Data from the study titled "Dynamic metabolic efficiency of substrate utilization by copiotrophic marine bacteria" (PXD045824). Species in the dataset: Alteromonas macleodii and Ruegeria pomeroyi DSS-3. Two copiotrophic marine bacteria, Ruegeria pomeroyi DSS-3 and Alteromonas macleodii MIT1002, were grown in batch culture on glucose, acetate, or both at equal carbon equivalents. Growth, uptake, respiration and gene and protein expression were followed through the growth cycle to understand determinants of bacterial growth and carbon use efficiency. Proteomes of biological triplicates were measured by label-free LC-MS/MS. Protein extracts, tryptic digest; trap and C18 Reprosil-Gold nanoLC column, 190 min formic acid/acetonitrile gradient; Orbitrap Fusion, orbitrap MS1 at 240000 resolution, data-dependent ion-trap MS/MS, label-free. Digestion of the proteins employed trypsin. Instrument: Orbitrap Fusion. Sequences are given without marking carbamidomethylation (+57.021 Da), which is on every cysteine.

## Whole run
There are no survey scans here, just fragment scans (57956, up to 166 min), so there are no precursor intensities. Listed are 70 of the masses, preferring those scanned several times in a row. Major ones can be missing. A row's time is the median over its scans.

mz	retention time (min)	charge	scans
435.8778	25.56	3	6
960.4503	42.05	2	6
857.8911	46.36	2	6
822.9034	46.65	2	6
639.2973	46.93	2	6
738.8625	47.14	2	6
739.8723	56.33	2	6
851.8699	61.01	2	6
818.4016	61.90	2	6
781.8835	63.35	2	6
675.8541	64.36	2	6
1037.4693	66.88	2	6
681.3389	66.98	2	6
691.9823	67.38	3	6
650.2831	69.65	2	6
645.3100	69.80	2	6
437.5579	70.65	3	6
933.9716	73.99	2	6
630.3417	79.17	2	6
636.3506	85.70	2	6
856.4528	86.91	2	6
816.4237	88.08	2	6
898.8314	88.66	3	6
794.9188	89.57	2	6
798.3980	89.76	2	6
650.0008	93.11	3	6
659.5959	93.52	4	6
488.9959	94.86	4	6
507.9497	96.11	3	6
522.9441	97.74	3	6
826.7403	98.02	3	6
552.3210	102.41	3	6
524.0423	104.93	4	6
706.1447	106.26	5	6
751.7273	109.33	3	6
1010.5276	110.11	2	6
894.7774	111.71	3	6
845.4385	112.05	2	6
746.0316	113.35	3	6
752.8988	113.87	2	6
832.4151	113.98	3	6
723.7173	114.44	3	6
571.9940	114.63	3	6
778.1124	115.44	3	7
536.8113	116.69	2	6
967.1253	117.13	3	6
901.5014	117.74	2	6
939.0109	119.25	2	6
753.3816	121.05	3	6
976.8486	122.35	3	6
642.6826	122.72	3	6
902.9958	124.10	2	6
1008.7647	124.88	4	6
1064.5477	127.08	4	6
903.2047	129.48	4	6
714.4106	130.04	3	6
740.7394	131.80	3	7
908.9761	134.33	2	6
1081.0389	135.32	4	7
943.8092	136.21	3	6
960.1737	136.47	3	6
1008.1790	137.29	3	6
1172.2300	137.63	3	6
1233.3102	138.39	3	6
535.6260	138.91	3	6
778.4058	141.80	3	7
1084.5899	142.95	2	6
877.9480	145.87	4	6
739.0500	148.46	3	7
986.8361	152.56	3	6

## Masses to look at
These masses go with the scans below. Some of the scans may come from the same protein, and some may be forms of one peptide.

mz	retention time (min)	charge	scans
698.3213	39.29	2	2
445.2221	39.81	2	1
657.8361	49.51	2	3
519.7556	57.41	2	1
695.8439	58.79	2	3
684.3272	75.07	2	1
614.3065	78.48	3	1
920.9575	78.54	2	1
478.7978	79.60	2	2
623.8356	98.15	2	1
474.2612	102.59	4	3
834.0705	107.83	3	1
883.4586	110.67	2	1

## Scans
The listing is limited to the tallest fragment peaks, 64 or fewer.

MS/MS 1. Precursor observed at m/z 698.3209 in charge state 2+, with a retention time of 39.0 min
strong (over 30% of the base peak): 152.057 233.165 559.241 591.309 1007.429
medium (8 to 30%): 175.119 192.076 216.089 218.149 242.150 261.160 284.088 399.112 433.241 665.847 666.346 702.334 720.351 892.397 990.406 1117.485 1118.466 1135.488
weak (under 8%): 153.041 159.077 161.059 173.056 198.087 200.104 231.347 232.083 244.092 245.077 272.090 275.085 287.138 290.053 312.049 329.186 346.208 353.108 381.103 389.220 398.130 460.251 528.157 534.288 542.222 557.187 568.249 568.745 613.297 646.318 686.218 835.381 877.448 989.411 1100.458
Possible identities:
1. FIQDGDEGTSQAK (prob. 99%)
Source protein: Arginine--tRNA ligase (argS, Q5LQI6)
Fragment assignments:
* 159.077 = internal GT
* 173.056 = internal DG
* 200.104 = internal QA
* 218.149 = y(2)
* 233.165 = a(2)
* 242.150 = internal IQ
* 244.092 = internal QD
* 245.077 = internal DE
* 261.160 = b(2)
* 329.186 = y(3)-NH3
* 346.208 = y(3)
* 389.220 = b(3)
* 433.241 = y(4)
* 534.288 = y(5)
* 559.241 = y(11)-H2O(2+)
* 568.249 = y(11)(2+)
* 591.309 = y(6)
* 702.334 = y(7)-H2O
* 720.351 = y(7)
* 835.381 = y(8)
* 892.397 = y(9)
* 989.411 = y(10)-H2O
* 990.406 = y(10)-NH3
* 1007.429 = y(10)
* 1117.485 = y(11)-H2O
* 1118.466 = y(11)-NH3
* 1135.488 = y(11)

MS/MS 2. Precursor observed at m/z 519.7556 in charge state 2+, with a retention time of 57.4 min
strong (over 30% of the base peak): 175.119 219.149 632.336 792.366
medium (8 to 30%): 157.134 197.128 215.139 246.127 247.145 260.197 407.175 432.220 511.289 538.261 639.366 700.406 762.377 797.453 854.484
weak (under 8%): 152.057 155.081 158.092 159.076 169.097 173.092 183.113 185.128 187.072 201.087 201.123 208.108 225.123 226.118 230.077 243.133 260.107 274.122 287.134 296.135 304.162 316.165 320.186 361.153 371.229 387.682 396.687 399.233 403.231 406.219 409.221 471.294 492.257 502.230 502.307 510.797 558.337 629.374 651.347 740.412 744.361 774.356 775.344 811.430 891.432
Possible identities:
1. FVCLSGAER (prob. 99%)
Source protein: Sulfur carrier protein FdhD (fdhD, Q5LX92)
Fragment assignments:
* 158.092 = y(1)-NH3
* 173.092 = internal AE-CO
* 175.119 = y(1)
* 183.113 = internal LS-H2O
* 201.087 = internal AE
* 201.123 = internal LS
* 219.149 = a(2)
* 246.127 = internal CL-CO
* 247.145 = b(2)
* 260.107 = internal VC
* 274.122 = internal CL
* 287.134 = y(2)-NH3
* 304.162 = y(2)
* 361.153 = internal CLS
* 387.682 = y(7)-H2O(2+)
* 396.687 = y(7)(2+)
* 407.175 = b(3)
* 432.220 = y(4)
* 502.230 = y(5)-NH3
* 632.336 = y(6)
* 774.356 = y(7)-H2O
* 775.344 = y(7)-NH3
* 792.366 = y(7)
* 891.432 = y(8)
Likely co-fragmented peptide: AIGPAAAQLAR [z=2] - b(2) 185.128, y(5) 558.337, y(6) 629.374, y(7) 700.406, y(9) 854.484

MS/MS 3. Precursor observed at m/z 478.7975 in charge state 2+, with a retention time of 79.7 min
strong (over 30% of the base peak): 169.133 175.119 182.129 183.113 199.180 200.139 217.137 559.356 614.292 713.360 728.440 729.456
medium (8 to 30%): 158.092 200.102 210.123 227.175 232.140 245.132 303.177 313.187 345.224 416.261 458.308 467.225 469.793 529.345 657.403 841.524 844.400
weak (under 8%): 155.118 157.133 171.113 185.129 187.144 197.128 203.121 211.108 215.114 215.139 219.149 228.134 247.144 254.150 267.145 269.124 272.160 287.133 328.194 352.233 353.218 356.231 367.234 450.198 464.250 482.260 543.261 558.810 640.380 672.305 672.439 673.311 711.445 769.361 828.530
Possible identities:
1. QVGLTLIGR (prob. 99%)
Source protein: Sulfur carrier protein FdhD (fdhD, Q5LX92)
Fragment assignments:
* 158.092 = y(1)-NH3
* 175.119 = y(1)
* 200.139 = a(2)
* 210.123 = b(2)-H2O
* 211.108 = b(2)-NH3
* 215.114 = y(2)-NH3
* 228.134 = b(2)
* 232.140 = y(2)
* 254.150 = internal GLT-H2O
* 267.145 = b(3)-H2O
* 272.160 = internal GLT
* 328.194 = y(3)-NH3
* 345.224 = y(3)
* 356.231 = y(7)-H2O(2+)
* 458.308 = y(4)
* 469.793 = precursor-H2O(2+)
* 482.260 = b(5)-NH3
* 559.356 = y(5)
* 672.439 = y(6)
* 711.445 = y(7)-H2O
* 729.456 = y(7)
* 828.530 = y(8)
Likely co-fragmented peptide: LMVFYER [z=2] - b(2) 245.132, y(3) 467.225, y(4) 614.292, y(5) 713.360, y(6) 844.400

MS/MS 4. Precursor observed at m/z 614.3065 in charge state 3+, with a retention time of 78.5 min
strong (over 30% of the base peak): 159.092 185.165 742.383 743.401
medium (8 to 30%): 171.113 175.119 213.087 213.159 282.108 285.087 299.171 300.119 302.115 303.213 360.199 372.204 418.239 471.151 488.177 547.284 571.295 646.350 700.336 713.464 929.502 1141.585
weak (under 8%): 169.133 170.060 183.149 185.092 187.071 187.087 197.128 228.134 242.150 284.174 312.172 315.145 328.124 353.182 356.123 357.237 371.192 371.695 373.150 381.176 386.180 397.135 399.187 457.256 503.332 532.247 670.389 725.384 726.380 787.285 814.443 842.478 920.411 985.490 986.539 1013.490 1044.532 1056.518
Possible identities:
1. LVWDADPDSVPVEDRK (prob. 99%)
Source protein: Sulfur carrier protein FdhD (fdhD, Q5LX92)
Fragment assignments:
* 159.092 = Imm-W
* 169.133 = internal VP-CO
* 185.092 = internal DP-CO
* 185.165 = a(2)
* 187.071 = internal DA
* 197.128 = internal VP
* 213.087 = internal DP
* 213.159 = b(2)
* 282.108 = internal PDS-H2O
* 300.119 = internal PDS
* 302.115 = internal WD
* 303.213 = y(2)
* 372.204 = y(6)(2+)
* 373.150 = internal WDA
* 399.187 = internal PDSV
* 418.239 = y(3)
* 488.177 = internal WDAD
* 547.284 = y(4)
* 571.295 = y(10)(2+)
* 646.350 = y(5)
* 700.336 = b(6)
* 726.380 = y(6)-NH3
* 743.401 = y(6)
* 842.478 = y(7)
* 929.502 = y(8)
* 1044.532 = y(9)
* 1141.585 = y(10)
Likely co-fragmented peptide: AVAGWPLGDGQR [z=2] - b(2) 171.113, y(1) 175.119, b(3) 242.150, b(4) 299.171, y(3) 360.199, y(5) 532.247, y(7) 742.383, y(9) 985.490, y(10) 1056.518

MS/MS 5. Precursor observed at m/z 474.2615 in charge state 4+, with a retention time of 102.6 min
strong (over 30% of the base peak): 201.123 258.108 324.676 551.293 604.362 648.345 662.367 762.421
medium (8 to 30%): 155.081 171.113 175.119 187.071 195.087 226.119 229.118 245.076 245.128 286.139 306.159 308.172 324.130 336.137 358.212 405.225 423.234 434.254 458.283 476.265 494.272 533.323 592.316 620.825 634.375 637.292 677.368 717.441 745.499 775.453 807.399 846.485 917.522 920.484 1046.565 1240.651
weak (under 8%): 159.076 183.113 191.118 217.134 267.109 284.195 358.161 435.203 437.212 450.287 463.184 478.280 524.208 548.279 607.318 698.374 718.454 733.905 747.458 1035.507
Possible identities:
1. AADLGLLGHEAELAVMRK (prob. 99%)
Source protein: Arginine--tRNA ligase (argS, Q5LQI6)
Fragment assignments:
* 258.108 = b(3)
* 284.195 = internal LGL
* 286.139 = internal DLG
* 308.172 = internal LGH
* 324.130 = internal GHE
* 434.254 = y(3)
* 437.212 = internal LGHE
* 533.323 = y(4)
* 592.316 = y(10)(2+)
* 604.362 = y(5)
* 620.825 = y(11)(2+)
* 677.368 = y(12)(2+)
* 717.441 = y(6)
* 733.905 = y(13)(2+)
* 762.421 = y(14)(2+)
* 846.485 = y(7)
* 917.522 = y(8)
* 1046.565 = y(9)
* 1240.651 = y(11)
Likely co-fragmented peptide: KVVMFGLPGAFTR [z=3] - y(1) 175.119, y(3) 423.234, b(4) 458.283, y(4) 494.272, y(5) 551.293, y(6) 648.345, b(6) 662.367, b(7) 775.453

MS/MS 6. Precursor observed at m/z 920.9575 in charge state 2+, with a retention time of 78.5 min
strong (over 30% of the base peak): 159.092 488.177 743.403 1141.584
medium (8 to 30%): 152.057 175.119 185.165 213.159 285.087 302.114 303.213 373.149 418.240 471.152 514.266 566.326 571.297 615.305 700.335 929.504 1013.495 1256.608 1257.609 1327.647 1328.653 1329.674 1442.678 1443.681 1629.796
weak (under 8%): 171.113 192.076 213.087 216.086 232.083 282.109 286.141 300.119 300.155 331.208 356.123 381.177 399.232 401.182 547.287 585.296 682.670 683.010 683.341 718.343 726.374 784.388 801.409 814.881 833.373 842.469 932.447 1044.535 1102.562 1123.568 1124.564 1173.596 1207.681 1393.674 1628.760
The same neutral mass as scan 4, in a different charge state and at about the same time. Shared peaks include scan 4's y(3), y(4), y(6), y(7), y(8), y(9), y(10) and y(10)(2+).
Possible identities:
1. LVWDADPDSVPVEDRK (prob. 99%)
Source protein: Sulfur carrier protein FdhD (fdhD, Q5LX92)
Fragment assignments:
* 159.092 = Imm-W
* 185.165 = a(2)
* 213.087 = internal DP
* 213.159 = b(2)
* 282.109 = internal PDS-H2O
* 300.119 = internal PDS
* 302.114 = internal WD
* 303.213 = y(2)
* 373.149 = internal WDA
* 401.182 = internal VWD
* 418.240 = y(3)
* 488.177 = internal WDAD
* 514.266 = b(4)
* 547.287 = y(4)
* 571.297 = y(10)(2+)
* 585.296 = b(5)
* 700.335 = b(6)
* 726.374 = y(6)-NH3
* 743.403 = y(6)
* 814.881 = y(14)(2+)
* 842.469 = y(7)
* 929.504 = y(8)
* 1044.535 = y(9)
* 1123.568 = y(10)-H2O
* 1124.564 = y(10)-NH3
* 1141.584 = y(10)
* 1256.608 = y(11)
* 1257.609 = y(11) M+1
* 1327.647 = y(12)
* 1328.653 = y(12) M+1
* 1442.678 = y(13)
* 1443.681 = y(13) M+1
* 1628.760 = y(14)

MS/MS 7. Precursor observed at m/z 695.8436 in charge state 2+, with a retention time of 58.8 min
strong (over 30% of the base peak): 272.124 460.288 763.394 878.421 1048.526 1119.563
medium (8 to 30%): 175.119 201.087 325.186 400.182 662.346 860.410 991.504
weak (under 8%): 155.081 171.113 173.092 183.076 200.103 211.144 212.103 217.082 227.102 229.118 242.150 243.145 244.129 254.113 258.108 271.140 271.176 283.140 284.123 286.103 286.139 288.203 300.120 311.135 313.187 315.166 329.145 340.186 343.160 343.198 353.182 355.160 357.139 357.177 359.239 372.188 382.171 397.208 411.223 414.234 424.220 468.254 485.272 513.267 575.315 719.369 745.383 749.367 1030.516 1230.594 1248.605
Possible identities:
1. AAEAGIDTSDTALR (prob. 99%)
Source protein: Arginine--tRNA ligase (argS, Q5LQI6)
Fragment assignments:
* 155.081 = internal TA-H2O
* 171.113 = internal GI
* 173.092 = internal TA
* 175.119 = y(1)
* 183.076 = internal AE-H2O
* 201.087 = internal AE
* 217.082 = internal DT
* 229.118 = internal ID
* 242.150 = internal AGI
* 244.129 = a(3)
* 254.113 = b(3)-H2O
* 258.108 = internal EAG
* 271.176 = y(2)-NH3
* 272.124 = b(3)
* 286.139 = internal GID
* 288.203 = y(2)
* 315.166 = a(4)
* 329.145 = internal AEAG
* 343.160 = b(4)
* 357.177 = internal AGID
* 359.239 = y(3)
* 372.188 = a(5)
* 382.171 = b(5)-H2O
* 400.182 = b(5)
* 460.288 = y(4)
* 485.272 = a(6)
* 513.267 = b(6)
* 575.315 = y(5)
* 662.346 = y(6)
* 745.383 = y(7)-H2O
* 763.394 = y(7)
* 860.410 = y(8)-H2O
* 878.421 = y(8)
* 991.504 = y(9)
* 1030.516 = y(10)-H2O
* 1048.526 = y(10)
* 1119.563 = y(11)
* 1230.594 = y(12)-H2O
* 1248.605 = y(12)

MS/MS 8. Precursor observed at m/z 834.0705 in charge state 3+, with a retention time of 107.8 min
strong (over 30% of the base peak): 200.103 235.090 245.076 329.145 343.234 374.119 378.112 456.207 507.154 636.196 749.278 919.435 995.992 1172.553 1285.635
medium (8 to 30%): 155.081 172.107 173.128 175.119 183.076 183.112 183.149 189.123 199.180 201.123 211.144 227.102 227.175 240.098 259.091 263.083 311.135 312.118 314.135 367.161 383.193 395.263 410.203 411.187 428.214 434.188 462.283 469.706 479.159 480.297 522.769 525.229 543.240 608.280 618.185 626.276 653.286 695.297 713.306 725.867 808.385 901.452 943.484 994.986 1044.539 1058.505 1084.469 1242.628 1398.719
Possible identities:
1. QAEVAGDMTAQLLNDGQFMHPVK (prob. 90%)
Source protein: Membrane protein, putative (SPO3780, Q5LLY5)
Fragment assignments:
* 172.107 = a(2)
* 183.076 = b(2)-NH3
* 200.103 = b(2)
* 311.135 = b(3)-H2O
* 312.118 = b(3)-NH3
* 329.145 = b(3)
* 343.234 = y(3)
* 410.203 = b(4)-H2O
* 411.187 = b(4)-NH3
* 428.214 = b(4)
* 462.283 = y(4)-H2O
* 480.297 = y(4)
* 653.286 = b(7)-H2O
* 943.484 = y(8)
* 1058.505 = y(9)
* 1084.469 = b(11)-H2O
* 1172.553 = y(10)
* 1285.635 = y(11)
* 1398.719 = y(12)

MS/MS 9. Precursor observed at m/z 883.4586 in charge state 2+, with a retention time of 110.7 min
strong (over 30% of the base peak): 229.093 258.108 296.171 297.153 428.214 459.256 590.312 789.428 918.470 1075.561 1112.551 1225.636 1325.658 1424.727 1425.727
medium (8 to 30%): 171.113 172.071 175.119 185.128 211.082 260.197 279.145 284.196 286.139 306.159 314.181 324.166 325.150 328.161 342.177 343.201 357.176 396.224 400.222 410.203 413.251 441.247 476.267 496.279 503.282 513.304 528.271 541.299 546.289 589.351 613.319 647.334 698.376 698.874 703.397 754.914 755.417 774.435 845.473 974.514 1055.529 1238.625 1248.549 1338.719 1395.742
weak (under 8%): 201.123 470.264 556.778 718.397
Against scan 5, this peptide measures about 128.11 Da lighter. Recurring here: that scan's b(3). Moved by the same mass, divided by the ion's charge: that scan's y(9) to 918.470 (y(8) here), y(10)(2+) to 528.271 (y(9)(2+) here), y(11) to 1112.551 (y(10) here), y(11)(2+) to 556.778 (y(10)(2+) here), y(12)(2+) to 613.319 (y(11)(2+) here).
Possible identities:
1. AADLGLLGHEAELAVMR (prob. 90%)
Source protein: Arginine--tRNA ligase (argS, Q5LQI6)
Fragment assignments:
* 175.119 = y(1)
* 258.108 = b(3)
* 284.196 = internal LGL
* 286.139 = internal DLG
* 306.159 = y(2)
* 357.176 = internal ADLG
* 400.222 = a(5)
* 410.203 = b(5)-H2O
* 428.214 = b(5)
* 476.267 = y(4)
* 513.304 = a(6)
* 528.271 = y(9)(2+)
* 541.299 = b(6)
* 556.778 = y(10)(2+)
* 589.351 = y(5)
* 613.319 = y(11)(2+)
* 698.376 = y(13)(2+)
* 698.874 = y(13)(2+) M+1
* 718.397 = y(6)
* 754.914 = y(14)(2+)
* 755.417 = y(14)(2+) M+1
* 789.428 = y(7)
* 918.470 = y(8)
* 1055.529 = y(9)
* 1112.551 = y(10)
* 1225.636 = y(11)
* 1338.719 = y(12)
* 1395.742 = y(13)
Likely co-fragmented peptide: GNGIVSYTEAALSGGEIK [z=2] - b(2) 172.071, b(3) 229.093, y(2) 260.197, b(4) 342.177, b(5) 441.247, y(5) 503.282, y(6) 590.312, y(7) 703.397, y(8) 774.435, y(9) 845.473, y(10) 974.514, y(11) 1075.561, y(12) 1238.625, y(13) 1325.658, y(14) 1424.727

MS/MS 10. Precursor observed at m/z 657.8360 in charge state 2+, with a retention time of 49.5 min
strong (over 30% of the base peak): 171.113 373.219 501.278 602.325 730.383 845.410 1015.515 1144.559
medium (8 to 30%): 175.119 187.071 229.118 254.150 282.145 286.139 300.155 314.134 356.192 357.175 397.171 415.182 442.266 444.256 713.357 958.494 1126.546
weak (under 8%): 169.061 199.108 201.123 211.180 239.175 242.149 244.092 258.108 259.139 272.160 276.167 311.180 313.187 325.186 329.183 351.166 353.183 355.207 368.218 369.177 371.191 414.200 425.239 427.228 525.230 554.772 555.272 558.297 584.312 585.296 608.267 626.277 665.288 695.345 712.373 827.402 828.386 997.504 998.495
Possible identities:
1. AVEGLDQTGAPTR (prob. 99%)
Source protein: Sulfur carrier protein FdhD (fdhD, Q5LX92)
Fragment assignments:
* 169.061 = internal EG-H2O
* 171.113 = b(2)
* 175.119 = y(1)
* 187.071 = internal EG
* 199.108 = internal PT
* 201.123 = internal VE-CO
* 229.118 = internal VE
* 244.092 = internal DQ
* 259.139 = y(2)-NH3
* 272.160 = a(3)
* 276.167 = y(2)
* 282.145 = b(3)-H2O
* 286.139 = internal VEG
* 300.155 = b(3)
* 329.183 = a(4)
* 355.207 = y(3)-H2O
* 356.192 = y(3)-NH3
* 357.175 = b(4)
* 373.219 = y(3)
* 414.200 = y(8)-H2O(2+)
* 415.182 = internal EGLD
* 427.228 = y(4)-NH3
* 444.256 = y(4)
* 501.278 = y(5)
* 584.312 = y(6)-H2O
* 602.325 = y(6)
* 712.373 = y(7)-H2O
* 730.383 = y(7)
* 827.402 = y(8)-H2O
* 828.386 = y(8)-NH3
* 845.410 = y(8)
* 958.494 = y(9)
* 997.504 = y(10)-H2O
* 998.495 = y(10)-NH3
* 1015.515 = y(10)
* 1126.546 = y(11)-H2O
* 1144.559 = y(11)

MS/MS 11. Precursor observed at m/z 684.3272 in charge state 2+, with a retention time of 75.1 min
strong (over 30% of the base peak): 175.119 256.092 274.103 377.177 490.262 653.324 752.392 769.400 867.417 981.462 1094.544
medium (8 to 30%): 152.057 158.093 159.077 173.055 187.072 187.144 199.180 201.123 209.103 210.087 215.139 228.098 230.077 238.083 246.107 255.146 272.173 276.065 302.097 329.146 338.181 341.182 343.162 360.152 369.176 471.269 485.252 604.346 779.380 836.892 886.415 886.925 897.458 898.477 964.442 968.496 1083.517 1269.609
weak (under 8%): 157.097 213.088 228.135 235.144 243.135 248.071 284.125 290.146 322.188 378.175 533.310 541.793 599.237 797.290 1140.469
Possible identities:
1. DGTLNDVYLSDR (prob. 99%)
Source protein: Membrane protein, putative (SPO3780, Q5LLY5)
Fragment assignments:
* 158.093 = y(1)-NH3
* 159.077 = internal GT
* 173.055 = b(2)
* 175.119 = y(1)
* 187.144 = internal TL-CO
* 201.123 = internal LS
* 215.139 = internal TL
* 228.135 = internal LN
* 230.077 = internal ND
* 246.107 = a(3)
* 256.092 = b(3)-H2O
* 274.103 = b(3)
* 290.146 = y(2)
* 329.146 = internal NDV
* 343.162 = internal LND
* 360.152 = y(3)-NH3
* 369.176 = b(4)-H2O
* 377.177 = y(3)
* 490.262 = y(4)
* 653.324 = y(5)
* 752.392 = y(6)
* 867.417 = y(7)
* 964.442 = y(8)-NH3
* 981.462 = y(8)
* 1094.544 = y(9)

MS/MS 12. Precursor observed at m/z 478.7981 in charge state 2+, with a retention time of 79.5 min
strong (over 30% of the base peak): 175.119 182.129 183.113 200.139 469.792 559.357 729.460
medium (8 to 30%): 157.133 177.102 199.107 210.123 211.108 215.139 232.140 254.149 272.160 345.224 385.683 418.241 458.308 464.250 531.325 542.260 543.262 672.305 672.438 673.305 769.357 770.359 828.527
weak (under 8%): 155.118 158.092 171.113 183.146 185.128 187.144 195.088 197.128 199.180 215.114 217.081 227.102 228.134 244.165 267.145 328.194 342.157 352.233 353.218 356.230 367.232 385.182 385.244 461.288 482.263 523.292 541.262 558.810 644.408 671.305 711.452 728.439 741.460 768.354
The same precursor as scan 3 and at about the same time. Shared peaks include scan 3's y(1), y(2), y(3), y(4), y(5), y(6), y(7) and y(8).
Possible identities:
1. QVGLTLIGR (prob. 99%)
Source protein: Sulfur carrier protein FdhD (fdhD, Q5LX92)
Fragment assignments:
* 158.092 = y(1)-NH3
* 171.113 = internal GL
* 175.119 = y(1)
* 187.144 = internal LT-CO
* 197.128 = internal LT-H2O
* 200.139 = a(2)
* 210.123 = b(2)-H2O
* 211.108 = b(2)-NH3
* 215.114 = y(2)-NH3
* 215.139 = internal LT
* 228.134 = b(2)
* 232.140 = y(2)
* 254.149 = internal GLT-H2O
* 267.145 = b(3)-H2O
* 272.160 = internal GLT
* 328.194 = y(3)-NH3
* 345.224 = y(3)
* 356.230 = y(7)-H2O(2+)
* 385.244 = internal GLTL
* 458.308 = y(4)
* 469.792 = precursor-H2O(2+)
* 482.263 = b(5)-NH3
* 559.357 = y(5)
* 672.438 = y(6)
* 711.452 = y(7)-H2O
* 729.460 = y(7)
* 828.527 = y(8)
Likely co-fragmented peptide: GHFPVGTPILTAAR [z=3] - b(2) 195.088, b(3) 342.157, y(4) 418.241, y(5) 531.325, y(6) 644.408, y(7) 741.460

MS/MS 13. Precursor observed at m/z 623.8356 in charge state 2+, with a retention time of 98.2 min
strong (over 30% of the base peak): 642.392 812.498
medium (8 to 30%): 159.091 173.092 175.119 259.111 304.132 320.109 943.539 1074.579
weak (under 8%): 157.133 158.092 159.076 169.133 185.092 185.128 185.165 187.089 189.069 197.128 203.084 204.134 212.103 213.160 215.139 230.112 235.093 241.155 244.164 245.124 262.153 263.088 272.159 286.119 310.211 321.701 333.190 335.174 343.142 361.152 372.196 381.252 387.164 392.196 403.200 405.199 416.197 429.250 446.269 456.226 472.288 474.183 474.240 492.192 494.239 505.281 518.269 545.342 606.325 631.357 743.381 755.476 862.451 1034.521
Possible identities:
1. TAMMGIPVLASR (prob. 99%)
Source protein: Sulfur carrier protein FdhD (fdhD, Q5LX92)
Fragment assignments:
* 157.133 = internal LA-CO
* 158.092 = y(1)-NH3
* 159.076 = internal AS
* 169.133 = internal PV-CO
* 173.092 = b(2)
* 175.119 = y(1)
* 185.128 = internal LA
* 185.165 = internal VL-CO
* 189.069 = internal MG
* 197.128 = internal PV
* 203.084 = internal AM
* 213.160 = internal VL
* 235.093 = internal MM-CO
* 245.124 = y(2)-NH3
* 262.153 = y(2)
* 263.088 = internal MM
* 272.159 = internal LAS
* 286.119 = b(3)-H2O
* 304.132 = b(3)
* 310.211 = internal IPV
* 320.109 = internal MMG
* 321.701 = y(6)(2+)
* 333.190 = y(3)
* 381.252 = internal PVLA
* 429.250 = y(4)-NH3
* 446.269 = y(4)
* 474.183 = b(5)-H2O
* 492.192 = b(5)
* 545.342 = y(5)
* 642.392 = y(6)
* 755.476 = y(7)
* 812.498 = y(8)
* 943.539 = y(9)
* 1074.579 = y(10)

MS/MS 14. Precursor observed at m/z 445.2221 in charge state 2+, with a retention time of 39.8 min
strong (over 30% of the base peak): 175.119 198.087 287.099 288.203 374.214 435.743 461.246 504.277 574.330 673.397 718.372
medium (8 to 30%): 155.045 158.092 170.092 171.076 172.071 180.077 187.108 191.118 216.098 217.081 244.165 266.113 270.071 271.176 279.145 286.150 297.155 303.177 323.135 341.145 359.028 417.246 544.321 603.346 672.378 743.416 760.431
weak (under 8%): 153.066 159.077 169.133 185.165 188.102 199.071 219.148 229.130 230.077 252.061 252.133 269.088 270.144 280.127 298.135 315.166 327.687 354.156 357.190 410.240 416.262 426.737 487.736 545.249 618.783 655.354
Possible identities:
1. GNDVSELR (prob. 99%)
Source protein: Arginine--tRNA ligase (argS, Q5LQI6)
Fragment assignments:
* 155.045 = b(2)-NH3
* 158.092 = y(1)-NH3
* 172.071 = b(2)
* 175.119 = y(1)
* 269.088 = b(3)-H2O
* 270.071 = b(3)-NH3
* 271.176 = y(2)-NH3
* 287.099 = b(3)
* 288.203 = y(2)
* 417.246 = y(3)
* 504.277 = y(4)
* 603.346 = y(5)
* 718.372 = y(6)
Likely co-fragmented peptide: QSVLSAGAR [z=2] - b(2) 216.098, y(3) 303.177, b(3) 315.166, y(4) 374.214, y(5) 461.246, y(6) 574.330, y(7) 673.397, y(8) 760.431

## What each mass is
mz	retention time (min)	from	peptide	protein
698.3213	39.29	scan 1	FIQDGDEGTSQAK	argS
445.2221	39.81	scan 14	GNDVSELR	argS
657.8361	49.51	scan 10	AVEGLDQTGAPTR	fdhD
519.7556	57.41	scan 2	FVCLSGAER	fdhD
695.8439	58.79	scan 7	AAEAGIDTSDTALR	argS
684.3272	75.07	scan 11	DGTLNDVYLSDR	Membrane protein, putative (Q5LLY5)
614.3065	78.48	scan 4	LVWDADPDSVPVEDRK	fdhD
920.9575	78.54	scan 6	LVWDADPDSVPVEDRK	fdhD
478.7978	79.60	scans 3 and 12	QVGLTLIGR	fdhD
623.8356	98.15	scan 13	TAMMGIPVLASR	fdhD
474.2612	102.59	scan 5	AADLGLLGHEAELAVMRK	argS
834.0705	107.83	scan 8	QAEVAGDMTAQLLNDGQFMHPVK	Membrane protein, putative (Q5LLY5)
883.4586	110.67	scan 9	AADLGLLGHEAELAVMR	argS

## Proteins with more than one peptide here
- Scans 1, 5, 7, 9 and 14: 5 peptides of Arginine--tRNA ligase (argS, Q5LQI6). These scans cover residues 465-496 and 534-554 of its 581 residues.
- Scans 2, 3, 4, 6, 10, 12 and 13: 5 peptides of Sulfur carrier protein FdhD (fdhD, Q5LX92). These scans cover residues 24-36, 224-235, 248-256 and 262-286 of its 293 residues.
- Scans 8 and 11: 2 peptides of Membrane protein, putative (SPO3780, Q5LLY5). These scans cover residues 133-155 and 167-178 of its 375 residues.